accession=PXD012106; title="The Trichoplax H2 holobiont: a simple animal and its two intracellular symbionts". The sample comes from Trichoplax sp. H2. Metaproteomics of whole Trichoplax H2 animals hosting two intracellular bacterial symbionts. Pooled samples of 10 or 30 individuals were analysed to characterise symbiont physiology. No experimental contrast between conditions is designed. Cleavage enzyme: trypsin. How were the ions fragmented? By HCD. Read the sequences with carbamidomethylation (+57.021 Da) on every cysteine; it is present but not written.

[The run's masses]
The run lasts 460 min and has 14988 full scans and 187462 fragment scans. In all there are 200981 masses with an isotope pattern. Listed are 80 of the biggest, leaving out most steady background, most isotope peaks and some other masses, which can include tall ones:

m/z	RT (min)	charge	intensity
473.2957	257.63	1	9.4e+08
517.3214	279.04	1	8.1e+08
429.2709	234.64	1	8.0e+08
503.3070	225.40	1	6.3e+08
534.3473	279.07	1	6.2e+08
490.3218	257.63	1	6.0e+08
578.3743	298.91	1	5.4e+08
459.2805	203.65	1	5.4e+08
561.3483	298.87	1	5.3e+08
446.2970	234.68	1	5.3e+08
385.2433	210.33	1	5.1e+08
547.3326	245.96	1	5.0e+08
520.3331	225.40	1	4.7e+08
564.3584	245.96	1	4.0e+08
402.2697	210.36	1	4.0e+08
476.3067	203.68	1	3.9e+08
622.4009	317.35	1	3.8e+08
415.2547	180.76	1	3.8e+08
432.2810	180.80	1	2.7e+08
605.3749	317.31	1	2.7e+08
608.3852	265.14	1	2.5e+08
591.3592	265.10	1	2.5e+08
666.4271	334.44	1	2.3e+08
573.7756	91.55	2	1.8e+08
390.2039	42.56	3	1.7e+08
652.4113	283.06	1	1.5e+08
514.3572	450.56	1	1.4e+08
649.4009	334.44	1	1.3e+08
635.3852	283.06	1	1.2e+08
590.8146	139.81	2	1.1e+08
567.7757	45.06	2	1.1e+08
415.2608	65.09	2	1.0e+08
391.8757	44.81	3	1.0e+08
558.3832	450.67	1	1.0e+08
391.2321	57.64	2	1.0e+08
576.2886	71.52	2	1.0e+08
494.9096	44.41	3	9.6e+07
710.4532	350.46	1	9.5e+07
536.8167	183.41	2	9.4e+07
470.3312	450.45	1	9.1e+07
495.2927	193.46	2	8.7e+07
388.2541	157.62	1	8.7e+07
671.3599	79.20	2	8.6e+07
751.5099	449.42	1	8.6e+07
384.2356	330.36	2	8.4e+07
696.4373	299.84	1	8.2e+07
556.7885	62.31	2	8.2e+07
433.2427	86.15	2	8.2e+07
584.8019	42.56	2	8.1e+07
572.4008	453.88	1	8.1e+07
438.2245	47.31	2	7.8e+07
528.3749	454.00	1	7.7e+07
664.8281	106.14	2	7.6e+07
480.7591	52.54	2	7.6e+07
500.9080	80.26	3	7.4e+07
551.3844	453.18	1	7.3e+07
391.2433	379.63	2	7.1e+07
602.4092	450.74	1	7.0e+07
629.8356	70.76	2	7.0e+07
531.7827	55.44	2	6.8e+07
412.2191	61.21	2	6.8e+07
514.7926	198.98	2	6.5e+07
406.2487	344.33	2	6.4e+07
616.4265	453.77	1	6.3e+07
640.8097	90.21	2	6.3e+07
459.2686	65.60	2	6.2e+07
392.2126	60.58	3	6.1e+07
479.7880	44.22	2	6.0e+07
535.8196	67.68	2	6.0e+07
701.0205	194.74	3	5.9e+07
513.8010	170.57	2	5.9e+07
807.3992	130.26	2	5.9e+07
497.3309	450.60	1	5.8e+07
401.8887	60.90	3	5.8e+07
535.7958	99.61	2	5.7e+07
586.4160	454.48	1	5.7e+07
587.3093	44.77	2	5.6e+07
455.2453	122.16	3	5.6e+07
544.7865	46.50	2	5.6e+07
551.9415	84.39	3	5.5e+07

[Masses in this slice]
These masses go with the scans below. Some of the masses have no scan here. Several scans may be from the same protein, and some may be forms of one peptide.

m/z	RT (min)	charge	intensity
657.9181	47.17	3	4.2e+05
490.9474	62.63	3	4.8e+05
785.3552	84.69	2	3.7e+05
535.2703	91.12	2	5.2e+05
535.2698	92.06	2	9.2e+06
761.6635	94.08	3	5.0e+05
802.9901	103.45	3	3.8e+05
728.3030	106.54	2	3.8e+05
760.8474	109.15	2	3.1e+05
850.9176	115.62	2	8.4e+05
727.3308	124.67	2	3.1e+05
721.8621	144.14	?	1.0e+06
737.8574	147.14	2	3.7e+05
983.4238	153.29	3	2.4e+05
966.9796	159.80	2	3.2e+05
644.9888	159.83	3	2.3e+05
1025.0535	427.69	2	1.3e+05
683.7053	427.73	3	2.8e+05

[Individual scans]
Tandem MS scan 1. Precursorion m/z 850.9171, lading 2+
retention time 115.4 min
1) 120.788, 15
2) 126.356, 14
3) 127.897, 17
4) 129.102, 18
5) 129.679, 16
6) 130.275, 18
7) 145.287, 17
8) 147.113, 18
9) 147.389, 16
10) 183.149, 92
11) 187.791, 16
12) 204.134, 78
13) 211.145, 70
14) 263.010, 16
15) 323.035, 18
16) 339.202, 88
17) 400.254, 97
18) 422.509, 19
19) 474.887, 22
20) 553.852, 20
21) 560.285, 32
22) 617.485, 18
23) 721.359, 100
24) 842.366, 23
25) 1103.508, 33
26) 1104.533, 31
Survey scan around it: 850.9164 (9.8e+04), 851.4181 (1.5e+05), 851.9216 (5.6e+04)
Putative peptide: SATPIQGSDANVCPVGK
Match confidence: 0.90
Next best: none in contention
Protein: TNFR-Cys domain-containing protein (TRIADDRAFT_51343, B3RIJ8, Trichoplax adhaerens)
Matched peaks:
  129.102 y_1-H2O+
  147.113 y_1+
  204.134 y_2+
  339.202 internal-PIQ
  400.254 y_4+
  560.285 y_5+
  721.359 y_14++
  1103.508 y_11+

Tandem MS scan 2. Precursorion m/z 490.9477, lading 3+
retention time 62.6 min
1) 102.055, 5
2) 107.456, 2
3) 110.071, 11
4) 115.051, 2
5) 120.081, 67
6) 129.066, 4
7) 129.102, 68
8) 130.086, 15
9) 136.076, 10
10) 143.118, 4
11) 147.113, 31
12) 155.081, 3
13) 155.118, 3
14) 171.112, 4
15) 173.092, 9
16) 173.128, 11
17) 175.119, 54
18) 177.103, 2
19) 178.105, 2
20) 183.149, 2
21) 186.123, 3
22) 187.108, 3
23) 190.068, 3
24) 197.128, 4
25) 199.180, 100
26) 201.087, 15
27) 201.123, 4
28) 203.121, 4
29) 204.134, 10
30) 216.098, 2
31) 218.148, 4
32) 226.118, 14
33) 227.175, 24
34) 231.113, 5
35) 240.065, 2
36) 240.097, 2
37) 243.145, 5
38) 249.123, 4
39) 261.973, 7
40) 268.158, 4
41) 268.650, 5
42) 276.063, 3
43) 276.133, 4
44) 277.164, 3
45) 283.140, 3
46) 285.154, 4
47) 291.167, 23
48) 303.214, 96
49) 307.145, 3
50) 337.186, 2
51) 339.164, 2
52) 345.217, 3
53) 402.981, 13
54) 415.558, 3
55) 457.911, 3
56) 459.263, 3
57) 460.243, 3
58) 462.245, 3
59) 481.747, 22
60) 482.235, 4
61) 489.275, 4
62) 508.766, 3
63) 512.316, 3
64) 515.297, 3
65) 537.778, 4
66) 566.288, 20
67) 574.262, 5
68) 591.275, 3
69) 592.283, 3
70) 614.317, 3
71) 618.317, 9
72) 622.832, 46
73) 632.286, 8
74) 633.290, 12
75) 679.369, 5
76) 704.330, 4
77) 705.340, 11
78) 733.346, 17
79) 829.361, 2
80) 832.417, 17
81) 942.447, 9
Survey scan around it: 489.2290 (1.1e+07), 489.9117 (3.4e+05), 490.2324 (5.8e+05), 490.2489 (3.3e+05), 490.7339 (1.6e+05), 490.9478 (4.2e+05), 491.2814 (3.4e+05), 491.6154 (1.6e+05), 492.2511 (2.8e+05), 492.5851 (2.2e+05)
Putative peptide: IILGNKVDEADKR
Match confidence: 0.99
Next best: none in contention
Protein: Ras-related protein Rab-10 (TRIADDRAFT_50496, B3S2N9, Trichoplax adhaerens)
Matched peaks:
  102.055 imm E
  143.118 internal-LG-CO
  171.112 internal-LG
  173.092 internal-EA-CO
  175.119 y_1+
  199.180 a_2+
  201.087 internal-EA
  227.175 b_2+
  243.145 internal-NK
  285.154 internal-LGN
  303.214 y_2+
  415.558 y_11+++
  489.275 y_4+
  537.778 y_9++
  566.288 y_10++
  614.317 y_11-NH3++
  618.317 y_5+
  622.832 y_11++
  679.369 y_12++
  733.346 y_6+
  832.417 y_7+

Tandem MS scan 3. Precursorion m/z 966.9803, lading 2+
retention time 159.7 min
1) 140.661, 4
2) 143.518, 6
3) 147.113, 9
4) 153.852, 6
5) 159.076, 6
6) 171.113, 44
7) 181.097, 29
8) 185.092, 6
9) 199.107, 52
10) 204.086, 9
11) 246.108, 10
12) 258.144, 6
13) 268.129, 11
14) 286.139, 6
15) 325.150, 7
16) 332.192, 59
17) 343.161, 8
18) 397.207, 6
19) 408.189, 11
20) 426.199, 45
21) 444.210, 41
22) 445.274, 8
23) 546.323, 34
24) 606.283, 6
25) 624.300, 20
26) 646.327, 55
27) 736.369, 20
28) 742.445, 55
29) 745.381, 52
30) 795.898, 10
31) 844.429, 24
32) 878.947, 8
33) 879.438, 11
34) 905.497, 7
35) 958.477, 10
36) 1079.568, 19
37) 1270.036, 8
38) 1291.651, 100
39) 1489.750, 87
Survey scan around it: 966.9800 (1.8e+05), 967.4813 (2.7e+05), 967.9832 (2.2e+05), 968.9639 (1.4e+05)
Putative peptide: TGSPTPTPDSSYPVTIGQK
Match confidence: 0.99
Next best: none in contention
Protein: TNFR-Cys domain-containing protein (TRIADDRAFT_51343, B3RIJ8, Trichoplax adhaerens)
Matched peaks:
  147.113 y_1+
  159.076 b_2+
  171.113 internal-IG
  181.097 internal-PT-H2O
  185.092 internal-SP
  199.107 internal-PT
  246.108 b_3+
  258.144 y_2-NH3+
  268.129 internal-SPT-H2O
  286.139 internal-SPT
  325.150 b_4-H2O+
  332.192 y_3+
  343.161 b_4+
  397.207 internal-PTPT
  426.199 b_5-H2O+
  444.210 b_5+
  445.274 y_4+
  546.323 y_5+
  624.300 b_7-H2O+
  646.327 y_12++
  736.369 y_14-H2O++
  742.445 y_7+
  745.381 y_14++
  795.898 y_15++
  844.429 y_16++
  878.947 y_17-H2O++
  879.438 y_17-NH3++
  905.497 y_8+
  958.477 p-NH3++
  1079.568 y_10+
  1291.651 y_12+
  1489.750 y_14+

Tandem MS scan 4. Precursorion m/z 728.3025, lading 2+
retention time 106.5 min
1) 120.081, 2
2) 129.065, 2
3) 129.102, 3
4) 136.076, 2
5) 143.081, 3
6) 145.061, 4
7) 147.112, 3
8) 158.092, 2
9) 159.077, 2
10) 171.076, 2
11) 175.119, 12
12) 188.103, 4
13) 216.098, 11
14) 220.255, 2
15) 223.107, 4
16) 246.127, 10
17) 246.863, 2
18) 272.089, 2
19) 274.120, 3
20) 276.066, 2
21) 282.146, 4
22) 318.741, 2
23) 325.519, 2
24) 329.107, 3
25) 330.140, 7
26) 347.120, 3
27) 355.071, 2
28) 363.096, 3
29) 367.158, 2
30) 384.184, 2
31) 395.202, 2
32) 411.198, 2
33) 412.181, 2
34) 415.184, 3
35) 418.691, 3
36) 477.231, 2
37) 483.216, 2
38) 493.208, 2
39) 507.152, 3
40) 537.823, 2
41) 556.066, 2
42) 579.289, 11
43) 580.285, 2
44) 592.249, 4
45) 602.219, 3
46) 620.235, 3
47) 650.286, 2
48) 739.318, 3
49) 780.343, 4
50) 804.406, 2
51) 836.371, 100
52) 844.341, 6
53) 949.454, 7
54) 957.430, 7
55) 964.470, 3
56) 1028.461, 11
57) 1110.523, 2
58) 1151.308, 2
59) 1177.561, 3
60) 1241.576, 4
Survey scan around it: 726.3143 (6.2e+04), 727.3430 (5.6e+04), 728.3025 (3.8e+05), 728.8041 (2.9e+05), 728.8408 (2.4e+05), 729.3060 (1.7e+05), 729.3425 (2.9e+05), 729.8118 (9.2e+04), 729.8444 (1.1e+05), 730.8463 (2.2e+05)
Putative peptide: GSSDCIPCPSGYR
Match confidence: 0.99
Next best: none in contention
Protein: TNFR-Cys domain-containing protein (TRIADDRAFT_51343, B3RIJ8, Trichoplax adhaerens)
Matched peaks:
  136.076 imm Y
  145.061 b_2+
  158.092 y_1-NH3+
  175.119 y_1+
  246.127 internal-CI-CO
  274.120 internal-CI
  276.066 internal-DC
  329.107 b_4-H2O+
  347.120 b_4+
  363.096 internal-SDC
  395.202 y_3+
  418.691 y_7++
  507.152 b_5+
  579.289 y_5+
  602.219 b_6-H2O+
  620.235 b_6+
  739.318 y_6+
  836.371 y_7+
  949.454 y_8+
Apparently also in the isolation window: NTGGVALGM[+15.9949]YNTDK [z=2] - y_1+ 147.112, b_2+ 216.098, b_4+ 330.140, y_4+ 477.231, y_8+ 957.430, y_12+ 1241.576

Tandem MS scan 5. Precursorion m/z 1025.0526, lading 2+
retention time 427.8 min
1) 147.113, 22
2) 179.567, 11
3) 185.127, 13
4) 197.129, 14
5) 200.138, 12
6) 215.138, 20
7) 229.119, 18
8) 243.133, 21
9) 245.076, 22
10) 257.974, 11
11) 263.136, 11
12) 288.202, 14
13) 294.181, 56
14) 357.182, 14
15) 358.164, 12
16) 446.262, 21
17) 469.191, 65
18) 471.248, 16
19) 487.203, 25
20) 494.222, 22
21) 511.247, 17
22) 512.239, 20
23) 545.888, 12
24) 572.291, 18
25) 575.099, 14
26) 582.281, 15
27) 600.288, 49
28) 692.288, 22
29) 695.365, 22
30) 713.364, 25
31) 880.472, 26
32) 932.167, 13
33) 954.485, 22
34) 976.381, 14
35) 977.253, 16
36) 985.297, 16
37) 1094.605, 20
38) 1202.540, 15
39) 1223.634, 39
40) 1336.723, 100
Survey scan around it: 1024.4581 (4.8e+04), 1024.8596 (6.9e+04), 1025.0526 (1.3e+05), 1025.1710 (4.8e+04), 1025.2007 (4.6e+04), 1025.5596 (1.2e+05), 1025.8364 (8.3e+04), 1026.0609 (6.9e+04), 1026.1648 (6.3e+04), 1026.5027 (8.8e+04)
Putative peptide: ELEDLIIETIYTGIIEGK
Match confidence: 0.99
Next best: none in contention
Protein: PCI domain-containing protein (TRIADDRAFT_57554, B3RZR9, Trichoplax adhaerens)
Matched peaks:
  147.113 y_1+
  215.138 a_2+
  229.119 internal-DL
  243.133 b_2+
  245.076 internal-ED
  446.262 y_4+
  469.191 b_4-H2O+
  487.203 b_4+
  572.291 a_5+
  582.281 b_5-H2O+
  600.288 b_5+
  695.365 b_6-H2O+
  713.364 b_6+
  880.472 y_8+
  1094.605 y_10+
  1223.634 y_11+
  1336.723 y_12+

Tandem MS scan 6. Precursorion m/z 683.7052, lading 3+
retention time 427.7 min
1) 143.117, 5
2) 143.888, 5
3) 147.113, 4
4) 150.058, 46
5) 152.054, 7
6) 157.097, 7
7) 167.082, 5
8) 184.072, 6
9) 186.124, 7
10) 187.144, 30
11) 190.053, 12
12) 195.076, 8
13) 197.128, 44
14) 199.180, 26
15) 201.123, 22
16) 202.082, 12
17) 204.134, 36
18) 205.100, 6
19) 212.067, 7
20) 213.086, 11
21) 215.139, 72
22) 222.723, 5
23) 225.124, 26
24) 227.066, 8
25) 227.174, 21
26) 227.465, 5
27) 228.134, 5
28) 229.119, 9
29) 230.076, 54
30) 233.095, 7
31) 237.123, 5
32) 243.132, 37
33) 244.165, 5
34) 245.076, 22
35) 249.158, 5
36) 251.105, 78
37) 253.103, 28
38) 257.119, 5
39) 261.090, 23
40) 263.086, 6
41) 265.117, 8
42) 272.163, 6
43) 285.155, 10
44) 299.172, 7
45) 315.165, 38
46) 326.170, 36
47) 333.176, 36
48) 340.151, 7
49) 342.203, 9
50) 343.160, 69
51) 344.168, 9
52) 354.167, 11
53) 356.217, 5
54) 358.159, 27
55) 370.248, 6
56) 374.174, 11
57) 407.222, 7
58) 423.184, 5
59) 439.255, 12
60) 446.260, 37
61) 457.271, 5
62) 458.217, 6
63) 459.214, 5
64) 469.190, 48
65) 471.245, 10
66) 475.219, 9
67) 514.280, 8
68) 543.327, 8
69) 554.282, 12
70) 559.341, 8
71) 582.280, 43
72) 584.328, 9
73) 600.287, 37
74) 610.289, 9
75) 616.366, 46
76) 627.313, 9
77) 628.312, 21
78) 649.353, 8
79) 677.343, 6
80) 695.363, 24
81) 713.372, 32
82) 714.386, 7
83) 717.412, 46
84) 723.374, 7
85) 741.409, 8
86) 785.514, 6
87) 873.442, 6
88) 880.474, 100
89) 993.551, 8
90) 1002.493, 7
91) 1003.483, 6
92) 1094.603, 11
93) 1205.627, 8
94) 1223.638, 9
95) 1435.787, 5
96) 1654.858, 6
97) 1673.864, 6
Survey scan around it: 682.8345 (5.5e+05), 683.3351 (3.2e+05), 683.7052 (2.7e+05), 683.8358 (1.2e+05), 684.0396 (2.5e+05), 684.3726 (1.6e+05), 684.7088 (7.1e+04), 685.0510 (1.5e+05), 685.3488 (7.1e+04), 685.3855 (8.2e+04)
The same neutral mass as scan 5, at another charge and at about the same time. Recurring here: scan 5's b_2+, b_5+, b_6+, y_1+, y_4+, y_8+, y_10+ and y_11+.
Putative peptide: ELEDLIIETIYTGIIEGK
Match confidence: 0.99
Next best: none in contention
Protein: PCI domain-containing protein (TRIADDRAFT_57554, B3RZR9, Trichoplax adhaerens)
Matched peaks:
  147.113 y_1+
  186.124 y_2-H2O+
  199.180 internal-LI-CO
  201.123 internal-DL-CO
  204.134 y_2+
  215.139 a_2+
  225.124 b_2-H2O+
  227.066 internal-ED-H2O
  227.174 internal-LI
  229.119 internal-DL
  237.123 internal-YT-CO
  243.132 b_2+
  245.076 internal-ED
  265.117 internal-YT
  315.165 y_3-H2O+
  333.176 y_3+
  340.151 internal-LED-H2O
  342.203 internal-DLI
  354.167 b_3-H2O+
  356.217 internal-IIE
  358.159 internal-LED
  446.260 y_4+
  469.190 b_4-H2O+
  471.245 internal-LEDL
  559.341 y_5+
  582.280 b_5-H2O+
  600.287 b_5+
  616.366 y_6+
  695.363 b_6-H2O+
  713.372 b_6+
  717.412 y_7+
  880.474 y_8+
  993.551 y_9+
  1094.603 y_10+
  1205.627 y_11-H2O+
  1223.638 y_11+

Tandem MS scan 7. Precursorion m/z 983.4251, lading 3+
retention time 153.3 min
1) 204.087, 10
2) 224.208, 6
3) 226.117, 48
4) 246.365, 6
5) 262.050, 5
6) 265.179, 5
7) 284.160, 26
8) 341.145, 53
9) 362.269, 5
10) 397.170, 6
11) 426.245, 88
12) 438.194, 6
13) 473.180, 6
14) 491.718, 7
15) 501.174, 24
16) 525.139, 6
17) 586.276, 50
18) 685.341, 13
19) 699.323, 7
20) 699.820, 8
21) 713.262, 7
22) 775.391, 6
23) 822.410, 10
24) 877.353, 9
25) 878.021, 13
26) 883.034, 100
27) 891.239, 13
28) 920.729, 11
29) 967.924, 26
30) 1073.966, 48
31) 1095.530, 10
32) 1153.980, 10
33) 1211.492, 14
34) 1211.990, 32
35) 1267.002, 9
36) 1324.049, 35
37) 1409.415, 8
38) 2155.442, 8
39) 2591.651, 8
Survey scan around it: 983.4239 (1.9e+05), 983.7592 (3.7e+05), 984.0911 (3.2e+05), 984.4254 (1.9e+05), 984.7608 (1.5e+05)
Putative peptide: STIPQDCPDGTYSEGGSTICHVCPPGR
Match confidence: 0.90
Next best: none in contention
Protein: TNFR-Cys domain-containing protein (TRIADDRAFT_51343, B3RIJ8, Trichoplax adhaerens)
Matched peaks:
  226.117 internal-PQ
  284.160 b_3-H2O+
  341.145 internal-PQD
  426.245 y_4+
  491.718 y_8++
  501.174 internal-PQDC
  586.276 y_5+
  685.341 y_6+
  699.323 y_13++
  699.820 y_13++ isotope
  822.410 y_7+
  883.034 y_24+++
  920.729 y_25+++
  967.924 y_18++
  1073.966 y_20++
  1153.980 y_21++
  1211.492 y_22++
  1211.990 y_22++ isotope
  1267.002 y_23-NH3++
  1324.049 y_24++

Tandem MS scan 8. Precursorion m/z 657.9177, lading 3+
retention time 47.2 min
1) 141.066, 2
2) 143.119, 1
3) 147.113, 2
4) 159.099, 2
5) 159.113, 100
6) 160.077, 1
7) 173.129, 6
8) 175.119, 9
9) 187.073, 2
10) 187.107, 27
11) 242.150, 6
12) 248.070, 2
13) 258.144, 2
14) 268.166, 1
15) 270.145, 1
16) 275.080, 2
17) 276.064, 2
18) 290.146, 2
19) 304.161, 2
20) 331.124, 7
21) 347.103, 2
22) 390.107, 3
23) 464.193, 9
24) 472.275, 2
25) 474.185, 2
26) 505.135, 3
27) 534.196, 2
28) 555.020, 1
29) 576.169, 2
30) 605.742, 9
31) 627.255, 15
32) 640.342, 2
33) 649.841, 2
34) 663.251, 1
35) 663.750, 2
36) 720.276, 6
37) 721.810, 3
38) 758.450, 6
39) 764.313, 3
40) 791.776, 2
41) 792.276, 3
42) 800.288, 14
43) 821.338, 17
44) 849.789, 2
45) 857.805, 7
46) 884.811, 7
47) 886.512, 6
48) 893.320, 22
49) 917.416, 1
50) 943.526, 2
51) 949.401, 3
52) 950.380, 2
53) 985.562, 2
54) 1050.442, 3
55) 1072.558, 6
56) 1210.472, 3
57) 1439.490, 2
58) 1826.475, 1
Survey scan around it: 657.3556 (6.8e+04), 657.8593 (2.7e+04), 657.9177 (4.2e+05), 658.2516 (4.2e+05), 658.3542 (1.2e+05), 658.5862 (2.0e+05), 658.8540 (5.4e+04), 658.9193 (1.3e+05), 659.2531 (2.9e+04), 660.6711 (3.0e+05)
Putative peptide: SVADCNDCTQGHYCER
Match confidence: 0.99
Next best: none in contention
Protein: TNFR-Cys domain-containing protein (TRIADDRAFT_51343, B3RIJ8, Trichoplax adhaerens)
Matched peaks:
  159.113 a_2+
  175.119 y_1+
  187.073 internal-AD
  187.107 b_2+
  248.070 internal-DC-CO
  258.144 b_3+
  275.080 internal-CN
  276.064 internal-DC
  304.161 y_2+
  347.103 internal-ADC
  390.107 internal-DCN
  464.193 y_3+
  505.135 internal-DCND
  605.742 y_9++
  627.255 y_4+
  663.251 y_10++
  663.750 y_10++ isotope
  720.276 y_11++
  764.313 y_5+
  791.776 y_12-NH3++
  792.276 y_12-NH3++ isotope
  800.288 y_12++
  821.338 y_6+
  857.805 y_13++
  884.811 y_14-NH3++
  893.320 y_14++
  949.401 y_7+
  1050.442 y_8+
  1210.472 y_9+

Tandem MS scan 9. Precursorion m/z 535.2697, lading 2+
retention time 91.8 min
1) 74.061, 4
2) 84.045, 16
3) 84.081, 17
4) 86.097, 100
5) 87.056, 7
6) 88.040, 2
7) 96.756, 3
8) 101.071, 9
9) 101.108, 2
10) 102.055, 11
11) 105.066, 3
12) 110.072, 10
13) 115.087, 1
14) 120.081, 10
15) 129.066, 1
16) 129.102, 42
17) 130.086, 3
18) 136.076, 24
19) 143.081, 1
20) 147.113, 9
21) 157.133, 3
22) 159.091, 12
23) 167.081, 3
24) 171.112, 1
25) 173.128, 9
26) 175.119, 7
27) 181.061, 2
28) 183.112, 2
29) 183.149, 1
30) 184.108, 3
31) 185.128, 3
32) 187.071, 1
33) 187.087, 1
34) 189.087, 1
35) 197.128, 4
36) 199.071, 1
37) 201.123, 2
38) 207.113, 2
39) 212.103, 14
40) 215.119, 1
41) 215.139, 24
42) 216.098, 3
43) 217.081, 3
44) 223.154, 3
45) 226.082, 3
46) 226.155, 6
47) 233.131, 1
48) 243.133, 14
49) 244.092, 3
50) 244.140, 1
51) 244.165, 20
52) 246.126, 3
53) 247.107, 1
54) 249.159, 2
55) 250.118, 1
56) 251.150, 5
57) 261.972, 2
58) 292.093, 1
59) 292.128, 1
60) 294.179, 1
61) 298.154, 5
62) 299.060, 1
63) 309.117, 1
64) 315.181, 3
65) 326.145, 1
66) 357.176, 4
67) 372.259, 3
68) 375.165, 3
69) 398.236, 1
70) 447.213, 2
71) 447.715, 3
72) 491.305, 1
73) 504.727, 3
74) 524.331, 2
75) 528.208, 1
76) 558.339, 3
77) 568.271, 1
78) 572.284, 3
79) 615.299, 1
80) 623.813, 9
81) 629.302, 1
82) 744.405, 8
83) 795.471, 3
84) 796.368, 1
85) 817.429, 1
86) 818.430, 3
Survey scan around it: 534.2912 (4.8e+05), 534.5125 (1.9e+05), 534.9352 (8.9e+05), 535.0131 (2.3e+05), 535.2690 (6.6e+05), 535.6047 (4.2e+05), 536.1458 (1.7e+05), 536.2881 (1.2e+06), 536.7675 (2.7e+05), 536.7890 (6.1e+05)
Putative peptide: TDAPIPCPAK
Match confidence: 0.80
Next best: none in contention
Protein: TNFR-Cys domain-containing protein (TRIADDRAFT_51343, B3RIJ8, Trichoplax adhaerens), if the peptide is right
Matched peaks:
  74.061 a_1+
  84.081 imm K-NH3
  86.097 imm L/I
  88.040 imm D
  101.108 imm K
  129.102 y_1-H2O+
  130.086 y_1-NH3+
  147.113 y_1+
  189.087 a_2+
  199.071 b_2-H2O+
  201.123 y_2-NH3+
  217.081 b_2+
  572.284 y_5+
Apparently also in the isolation window: IENPNYQGEWKPK [z=3] - b_2+ 243.133, y_2+ 244.165, b_3+ 357.176, y_3+ 372.259, y_4+ 558.339, b_5+ 568.271, y_6+ 744.405

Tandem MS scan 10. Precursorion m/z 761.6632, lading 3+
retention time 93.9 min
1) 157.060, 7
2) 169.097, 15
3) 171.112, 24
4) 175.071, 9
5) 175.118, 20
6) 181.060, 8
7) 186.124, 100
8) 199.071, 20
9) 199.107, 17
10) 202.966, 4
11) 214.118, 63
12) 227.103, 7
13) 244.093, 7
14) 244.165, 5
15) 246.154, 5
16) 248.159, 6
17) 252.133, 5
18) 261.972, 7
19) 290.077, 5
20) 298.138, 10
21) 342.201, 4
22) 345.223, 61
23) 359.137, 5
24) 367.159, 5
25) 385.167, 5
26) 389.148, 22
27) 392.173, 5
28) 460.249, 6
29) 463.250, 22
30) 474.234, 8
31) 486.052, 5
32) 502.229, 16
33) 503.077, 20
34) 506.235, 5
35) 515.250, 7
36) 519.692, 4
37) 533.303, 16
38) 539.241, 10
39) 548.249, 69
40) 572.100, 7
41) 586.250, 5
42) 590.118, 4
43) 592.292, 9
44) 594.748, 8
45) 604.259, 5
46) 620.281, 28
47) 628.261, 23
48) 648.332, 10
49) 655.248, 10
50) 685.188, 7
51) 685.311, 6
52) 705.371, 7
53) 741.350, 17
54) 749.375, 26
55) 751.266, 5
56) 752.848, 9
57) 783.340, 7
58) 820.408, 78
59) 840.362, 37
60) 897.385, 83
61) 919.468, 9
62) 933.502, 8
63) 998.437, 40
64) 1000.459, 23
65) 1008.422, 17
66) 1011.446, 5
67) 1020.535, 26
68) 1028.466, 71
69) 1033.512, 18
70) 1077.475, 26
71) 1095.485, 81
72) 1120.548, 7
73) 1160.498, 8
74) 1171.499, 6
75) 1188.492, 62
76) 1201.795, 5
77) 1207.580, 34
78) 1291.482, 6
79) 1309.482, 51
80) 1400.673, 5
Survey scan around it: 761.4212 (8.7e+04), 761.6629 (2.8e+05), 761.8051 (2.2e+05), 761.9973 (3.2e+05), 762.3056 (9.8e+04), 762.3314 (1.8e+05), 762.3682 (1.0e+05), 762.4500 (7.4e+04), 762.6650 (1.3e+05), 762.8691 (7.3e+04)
Putative peptide: SSSPRPEGTECPTGGYCDGLR
Match confidence: 0.99
Next best: none in contention
Protein: TNFR-Cys domain-containing protein (TRIADDRAFT_51343, B3RIJ8, Trichoplax adhaerens)
Matched peaks:
  157.060 b_2-H2O+
  171.112 internal-GL
  175.071 b_2+
  175.118 y_1+
  199.107 internal-PT
  227.103 internal-PE
  244.093 b_3-H2O+
  290.077 internal-EC
  345.223 y_3+
  359.137 internal-CPT
  392.173 y_6++
  460.249 y_4+
  515.250 b_5+
  539.241 y_10-H2O++
  548.249 y_10++
  594.748 b_11++
  620.281 y_5+
  628.261 y_11++
  741.350 b_7+
  783.340 y_6+
  840.362 y_7+
  897.385 y_8+
  998.437 y_9+
  1000.459 a_10+
  1011.446 y_18++
  1028.466 b_10+
  1077.475 y_10-H2O+
  1095.485 y_10+
  1160.498 a_11+
  1188.492 b_11+

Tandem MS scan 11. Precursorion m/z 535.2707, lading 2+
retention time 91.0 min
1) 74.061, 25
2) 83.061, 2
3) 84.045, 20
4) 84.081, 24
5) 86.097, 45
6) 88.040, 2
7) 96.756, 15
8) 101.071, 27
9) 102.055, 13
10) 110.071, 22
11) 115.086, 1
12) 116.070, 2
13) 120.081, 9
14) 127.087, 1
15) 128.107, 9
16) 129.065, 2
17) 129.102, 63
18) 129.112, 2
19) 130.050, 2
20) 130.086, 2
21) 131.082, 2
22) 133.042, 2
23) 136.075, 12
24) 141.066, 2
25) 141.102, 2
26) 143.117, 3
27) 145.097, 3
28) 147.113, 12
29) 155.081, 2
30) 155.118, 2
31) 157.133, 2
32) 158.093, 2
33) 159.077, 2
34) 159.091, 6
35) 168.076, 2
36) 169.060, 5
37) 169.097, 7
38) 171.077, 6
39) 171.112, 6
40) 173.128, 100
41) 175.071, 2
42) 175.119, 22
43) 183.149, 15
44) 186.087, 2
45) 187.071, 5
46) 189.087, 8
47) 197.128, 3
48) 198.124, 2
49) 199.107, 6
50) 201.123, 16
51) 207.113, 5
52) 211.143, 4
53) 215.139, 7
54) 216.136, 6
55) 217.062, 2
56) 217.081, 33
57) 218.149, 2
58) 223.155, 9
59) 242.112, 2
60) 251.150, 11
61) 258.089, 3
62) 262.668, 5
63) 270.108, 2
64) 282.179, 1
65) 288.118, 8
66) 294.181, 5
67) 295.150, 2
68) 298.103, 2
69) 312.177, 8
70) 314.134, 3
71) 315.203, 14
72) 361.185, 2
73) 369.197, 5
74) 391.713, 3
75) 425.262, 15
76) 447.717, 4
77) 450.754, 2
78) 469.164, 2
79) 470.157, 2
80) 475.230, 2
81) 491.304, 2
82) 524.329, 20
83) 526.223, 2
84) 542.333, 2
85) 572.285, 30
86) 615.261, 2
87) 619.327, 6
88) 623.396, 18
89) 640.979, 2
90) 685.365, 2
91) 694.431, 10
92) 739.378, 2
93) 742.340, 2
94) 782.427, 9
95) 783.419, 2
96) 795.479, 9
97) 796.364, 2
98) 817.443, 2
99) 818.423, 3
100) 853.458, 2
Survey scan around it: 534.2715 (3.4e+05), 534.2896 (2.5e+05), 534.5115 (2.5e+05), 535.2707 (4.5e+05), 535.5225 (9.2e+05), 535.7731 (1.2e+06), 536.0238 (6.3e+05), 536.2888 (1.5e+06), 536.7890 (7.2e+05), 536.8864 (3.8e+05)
Putative peptide: TDAPIPCPAK
Match confidence: 0.99
Next best: none in contention
Protein: TNFR-Cys domain-containing protein (TRIADDRAFT_51343, B3RIJ8, Trichoplax adhaerens)
Matched peaks:
  74.061 a_1+
  84.081 imm K-NH3
  86.097 imm L/I
  88.040 imm D
  129.102 y_1-H2O+
  130.086 y_1-NH3+
  133.042 imm C(cam)
  147.113 y_1+
  189.087 a_2+
  201.123 y_2-NH3+
  217.081 b_2+
  218.149 y_2+
  270.108 b_3-H2O+
  282.179 internal-API
  288.118 b_3+
  315.203 y_3+
  391.713 y_7++
  475.230 y_4+
  572.285 y_5+
  685.365 y_6+
  782.427 y_7+
  853.458 y_8+

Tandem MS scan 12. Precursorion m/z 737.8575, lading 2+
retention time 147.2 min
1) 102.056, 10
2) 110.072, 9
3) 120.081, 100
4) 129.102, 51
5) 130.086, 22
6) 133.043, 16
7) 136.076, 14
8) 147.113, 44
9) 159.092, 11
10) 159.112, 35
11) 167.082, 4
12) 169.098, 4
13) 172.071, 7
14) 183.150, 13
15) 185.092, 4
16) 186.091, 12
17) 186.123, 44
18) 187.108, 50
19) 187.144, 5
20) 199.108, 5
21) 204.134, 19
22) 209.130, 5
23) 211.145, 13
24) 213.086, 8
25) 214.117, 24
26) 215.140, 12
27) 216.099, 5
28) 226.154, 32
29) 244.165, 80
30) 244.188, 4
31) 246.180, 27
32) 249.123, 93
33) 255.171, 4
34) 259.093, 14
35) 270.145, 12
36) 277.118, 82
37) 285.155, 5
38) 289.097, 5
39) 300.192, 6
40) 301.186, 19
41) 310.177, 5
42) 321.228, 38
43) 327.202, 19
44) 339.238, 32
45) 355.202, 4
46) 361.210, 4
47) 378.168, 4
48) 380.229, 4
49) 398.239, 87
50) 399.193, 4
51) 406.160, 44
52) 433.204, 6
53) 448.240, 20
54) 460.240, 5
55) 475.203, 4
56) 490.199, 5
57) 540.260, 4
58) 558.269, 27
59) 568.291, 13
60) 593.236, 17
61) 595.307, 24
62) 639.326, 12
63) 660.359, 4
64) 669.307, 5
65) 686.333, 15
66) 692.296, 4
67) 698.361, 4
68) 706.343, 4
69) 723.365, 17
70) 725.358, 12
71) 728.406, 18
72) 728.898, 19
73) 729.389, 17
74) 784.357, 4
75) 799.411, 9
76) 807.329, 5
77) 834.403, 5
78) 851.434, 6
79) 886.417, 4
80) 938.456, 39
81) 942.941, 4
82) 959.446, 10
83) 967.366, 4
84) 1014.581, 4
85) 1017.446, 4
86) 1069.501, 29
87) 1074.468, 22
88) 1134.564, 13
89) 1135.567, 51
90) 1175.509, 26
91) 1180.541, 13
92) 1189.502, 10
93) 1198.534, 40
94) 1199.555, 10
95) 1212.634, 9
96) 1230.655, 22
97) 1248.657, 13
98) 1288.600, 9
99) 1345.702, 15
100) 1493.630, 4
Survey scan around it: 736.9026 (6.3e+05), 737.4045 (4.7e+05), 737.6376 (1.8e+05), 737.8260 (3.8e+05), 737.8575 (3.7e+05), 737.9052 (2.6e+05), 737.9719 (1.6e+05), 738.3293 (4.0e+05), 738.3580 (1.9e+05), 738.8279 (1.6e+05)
Putative peptide: SVITDCLQCPPGK
Match confidence: 0.99
Next best: none in contention
Protein: TNFR-Cys domain-containing protein (TRIADDRAFT_51343, B3RIJ8, Trichoplax adhaerens)
Matched peaks:
  129.102 y_1-H2O+
  130.086 y_1-NH3+
  133.043 imm C(cam)
  147.113 y_1+
  159.112 a_2+
  169.098 b_2-H2O+
  186.123 y_2-H2O+
  187.108 b_2+
  204.134 y_2+
  300.192 b_3+
  301.186 y_3+
  380.229 y_4-H2O+
  398.239 y_4+
  490.199 internal-ITDC
  558.269 y_5+
  669.307 y_6-NH3+
  686.333 y_6+
  799.411 y_7+
  959.446 y_8+
  1074.468 y_9+
  1175.509 y_10+
  1288.600 y_11+
Apparently also in the isolation window: KPLPDYVSISEPK [z=2] - b_2+ 226.154, y_2+ 244.165, b_3+ 339.238, y_4+ 460.240, y_6+ 660.359, y_10+ 1134.564

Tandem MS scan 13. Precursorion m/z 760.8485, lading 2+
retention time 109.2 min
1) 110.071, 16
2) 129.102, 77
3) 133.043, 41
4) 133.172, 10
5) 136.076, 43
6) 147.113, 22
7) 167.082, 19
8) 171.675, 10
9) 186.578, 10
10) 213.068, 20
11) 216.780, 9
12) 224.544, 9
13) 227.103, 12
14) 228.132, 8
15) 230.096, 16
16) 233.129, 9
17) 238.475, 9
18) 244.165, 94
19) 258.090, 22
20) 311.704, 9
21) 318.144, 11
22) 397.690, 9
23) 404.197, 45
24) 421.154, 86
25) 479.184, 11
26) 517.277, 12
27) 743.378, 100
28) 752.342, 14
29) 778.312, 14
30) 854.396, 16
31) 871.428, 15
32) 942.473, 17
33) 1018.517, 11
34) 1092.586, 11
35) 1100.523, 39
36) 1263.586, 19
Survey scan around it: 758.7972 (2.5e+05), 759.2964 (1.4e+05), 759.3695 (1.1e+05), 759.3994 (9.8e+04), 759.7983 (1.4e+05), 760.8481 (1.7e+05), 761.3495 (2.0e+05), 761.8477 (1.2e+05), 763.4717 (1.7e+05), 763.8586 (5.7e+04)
Putative peptide: CPYGTAQPEICPK
Match confidence: 0.99
Next best: none in contention
Protein: TNFR-Cys domain-containing protein (TRIADDRAFT_51343, B3RIJ8, Trichoplax adhaerens)
Matched peaks:
  129.102 y_1-H2O+
  133.043 a_1+
  136.076 imm Y
  147.113 y_1+
  227.103 internal-PE
  230.096 a_2+
  244.165 y_2+
  258.090 b_2+
  318.144 internal-PYG
  404.197 y_3+
  421.154 b_3+
  517.277 y_4+
  743.378 y_6+
  752.342 p-NH3++
  778.312 b_7+
  854.396 y_7-NH3+
  871.428 y_7+
  942.473 y_8+
  1100.523 y_10+
  1263.586 y_11+

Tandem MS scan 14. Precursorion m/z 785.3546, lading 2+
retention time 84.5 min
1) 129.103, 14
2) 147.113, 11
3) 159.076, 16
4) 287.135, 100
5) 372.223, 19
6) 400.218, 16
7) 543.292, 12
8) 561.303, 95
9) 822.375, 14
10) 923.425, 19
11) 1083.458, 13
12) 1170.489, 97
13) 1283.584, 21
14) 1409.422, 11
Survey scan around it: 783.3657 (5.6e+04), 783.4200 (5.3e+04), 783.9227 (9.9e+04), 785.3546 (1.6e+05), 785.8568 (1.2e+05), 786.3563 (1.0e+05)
Putative peptide: TGQISCTTCPPGYK
Match confidence: 0.99
Next best: none in contention
Protein: TNFR-Cys domain-containing protein (TRIADDRAFT_51343, B3RIJ8, Trichoplax adhaerens)
Matched peaks:
  129.103 y_1-H2O+
  147.113 y_1+
  159.076 b_2+
  287.135 b_3+
  372.223 a_4+
  400.218 b_4+
  561.303 y_5+
  822.375 y_7+
  923.425 y_8+
  1083.458 y_9+
  1170.489 y_10+
  1283.584 y_11+

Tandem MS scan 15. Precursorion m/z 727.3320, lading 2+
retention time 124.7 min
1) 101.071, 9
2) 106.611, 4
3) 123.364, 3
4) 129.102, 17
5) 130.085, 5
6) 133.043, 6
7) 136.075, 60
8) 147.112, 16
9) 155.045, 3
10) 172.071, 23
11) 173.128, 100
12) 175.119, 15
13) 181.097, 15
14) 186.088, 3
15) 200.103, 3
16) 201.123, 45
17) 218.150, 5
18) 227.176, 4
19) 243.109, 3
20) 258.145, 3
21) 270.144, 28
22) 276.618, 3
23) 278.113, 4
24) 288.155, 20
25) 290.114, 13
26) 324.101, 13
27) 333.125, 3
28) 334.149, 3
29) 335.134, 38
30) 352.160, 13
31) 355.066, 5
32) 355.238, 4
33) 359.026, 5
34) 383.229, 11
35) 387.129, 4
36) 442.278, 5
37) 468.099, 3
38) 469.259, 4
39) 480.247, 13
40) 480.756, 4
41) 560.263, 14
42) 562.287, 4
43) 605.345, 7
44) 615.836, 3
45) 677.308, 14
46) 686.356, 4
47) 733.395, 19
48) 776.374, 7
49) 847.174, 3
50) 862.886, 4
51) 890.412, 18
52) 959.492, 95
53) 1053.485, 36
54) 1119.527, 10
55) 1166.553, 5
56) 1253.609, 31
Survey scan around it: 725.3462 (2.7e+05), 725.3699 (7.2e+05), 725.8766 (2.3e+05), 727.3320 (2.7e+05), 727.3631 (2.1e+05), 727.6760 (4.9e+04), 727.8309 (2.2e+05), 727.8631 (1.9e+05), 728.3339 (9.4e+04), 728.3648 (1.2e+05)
Putative peptide: GNYCPEGAYGPIR
Match confidence: 0.99
Next best: none in contention
Protein: TNFR-Cys domain-containing protein (TRIADDRAFT_51343, B3RIJ8, Trichoplax adhaerens)
Matched peaks:
  133.043 imm C(cam)
  136.075 imm Y
  155.045 b_2-NH3+
  172.071 b_2+
  175.119 y_1+
  335.134 b_3+
  387.129 internal-CPE
  442.278 y_4+
  480.247 y_9++
  560.263 y_10++
  605.345 y_5+
  733.395 y_7+
  959.492 y_9+
  1119.527 y_10+
Apparently also in the isolation window: TVSIYNVDNETAK [z=2] - y_1+ 147.112, b_2+ 201.123, y_2+ 218.150, b_3+ 288.155, y_6+ 677.308, y_7+ 776.374, y_9+ 1053.485

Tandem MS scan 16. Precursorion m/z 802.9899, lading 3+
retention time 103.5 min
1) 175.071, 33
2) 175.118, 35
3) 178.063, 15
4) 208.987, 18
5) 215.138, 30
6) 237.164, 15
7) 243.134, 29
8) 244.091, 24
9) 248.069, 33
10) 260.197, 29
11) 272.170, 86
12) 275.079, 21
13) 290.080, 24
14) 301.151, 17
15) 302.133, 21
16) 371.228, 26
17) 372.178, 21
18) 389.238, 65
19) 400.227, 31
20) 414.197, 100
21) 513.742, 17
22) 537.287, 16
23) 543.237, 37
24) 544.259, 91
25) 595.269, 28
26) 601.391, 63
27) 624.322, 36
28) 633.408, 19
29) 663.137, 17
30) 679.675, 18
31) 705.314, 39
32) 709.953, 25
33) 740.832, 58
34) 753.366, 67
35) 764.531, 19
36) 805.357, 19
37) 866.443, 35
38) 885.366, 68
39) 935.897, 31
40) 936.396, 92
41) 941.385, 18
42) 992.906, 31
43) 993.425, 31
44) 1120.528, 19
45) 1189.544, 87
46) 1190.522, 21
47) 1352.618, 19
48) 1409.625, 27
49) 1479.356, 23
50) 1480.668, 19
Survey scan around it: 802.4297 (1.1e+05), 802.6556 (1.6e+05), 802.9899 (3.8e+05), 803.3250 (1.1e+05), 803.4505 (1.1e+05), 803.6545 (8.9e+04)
Putative peptide: SSSCNTCEAGYYCIESHQPR selected as M+1
Match confidence: 0.99
Next best: none in contention
Protein: TNFR-Cys domain-containing protein (TRIADDRAFT_51343, B3RIJ8, Trichoplax adhaerens)
Matched peaks:
  175.071 b_2+
  175.118 y_1+
  215.138 internal-IE-CO
  243.134 internal-IE
  244.091 b_3-H2O+
  248.069 internal-SC
  272.170 y_2+
  275.079 internal-CN
  290.080 internal-CE
  400.227 y_3+
  513.742 y_8++
  537.287 y_4+
  595.269 y_9++
  624.322 y_5+
  705.314 y_11++
  740.832 y_12++
  753.366 y_6+
  805.357 y_13++
  866.443 y_7+
  885.366 y_14++
  935.897 y_15++
  936.396 y_15++ isotope
  992.906 y_16++
  1189.544 y_9+
  1352.618 y_10+
  1409.625 y_11+
  1480.668 y_12+

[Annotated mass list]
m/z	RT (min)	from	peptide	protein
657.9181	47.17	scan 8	SVADCNDCTQGHYCER	TNFR-Cys domain-containing protein (B3RIJ8)
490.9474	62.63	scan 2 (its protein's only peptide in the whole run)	IILGNKVDEADKR	Ras-related protein Rab-10 (B3S2N9) (rests on one peptide)
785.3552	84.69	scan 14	TGQISCTTCPPGYK	TNFR-Cys domain-containing protein (B3RIJ8)
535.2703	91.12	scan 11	TDAPIPCPAK	TNFR-Cys domain-containing protein (B3RIJ8)
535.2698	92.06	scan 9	TDAPIPCPAK (uncertain)	TNFR-Cys domain-containing protein (B3RIJ8), if the peptide is right
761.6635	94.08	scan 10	SSSPRPEGTECPTGGYCDGLR	TNFR-Cys domain-containing protein (B3RIJ8)
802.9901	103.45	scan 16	SSSCNTCEAGYYCIESHQPR selected as M+1	TNFR-Cys domain-containing protein (B3RIJ8)
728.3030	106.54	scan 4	GSSDCIPCPSGYR	TNFR-Cys domain-containing protein (B3RIJ8)
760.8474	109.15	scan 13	CPYGTAQPEICPK	TNFR-Cys domain-containing protein (B3RIJ8)
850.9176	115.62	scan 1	SATPIQGSDANVCPVGK	TNFR-Cys domain-containing protein (B3RIJ8)
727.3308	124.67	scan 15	GNYCPEGAYGPIR	TNFR-Cys domain-containing protein (B3RIJ8)
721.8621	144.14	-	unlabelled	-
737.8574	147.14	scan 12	SVITDCLQCPPGK	TNFR-Cys domain-containing protein (B3RIJ8)
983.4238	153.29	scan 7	STIPQDCPDGTYSEGGSTICHVCPPGR	TNFR-Cys domain-containing protein (B3RIJ8)
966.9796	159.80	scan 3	TGSPTPTPDSSYPVTIGQK	TNFR-Cys domain-containing protein (B3RIJ8)
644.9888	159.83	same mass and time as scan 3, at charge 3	TGSPTPTPDSSYPVTIGQK	TNFR-Cys domain-containing protein (B3RIJ8)
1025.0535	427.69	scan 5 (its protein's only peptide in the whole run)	ELEDLIIETIYTGIIEGK	PCI domain-containing protein (B3RZR9) (rests on one peptide)
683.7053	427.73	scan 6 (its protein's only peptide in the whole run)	ELEDLIIETIYTGIIEGK	PCI domain-containing protein (B3RZR9) (rests on one peptide)

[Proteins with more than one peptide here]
- Scans 1, 3, 4, 7, 8, 10, 11, 12, 13, 14, 15 and 16: 12 peptides of TNFR-Cys domain-containing protein (TRIADDRAFT_51343, B3RIJ8, Trichoplax adhaerens). These scans cover residues 116-129, 422-431, 521-547, 821-841, 1182-1197, 1228-1240, 1825-1837, 2562-2581, 3466-3478, 3649-3661, 3768-3784 and 4848-4866 of its 7662 residues. Scan 9 may belong here too.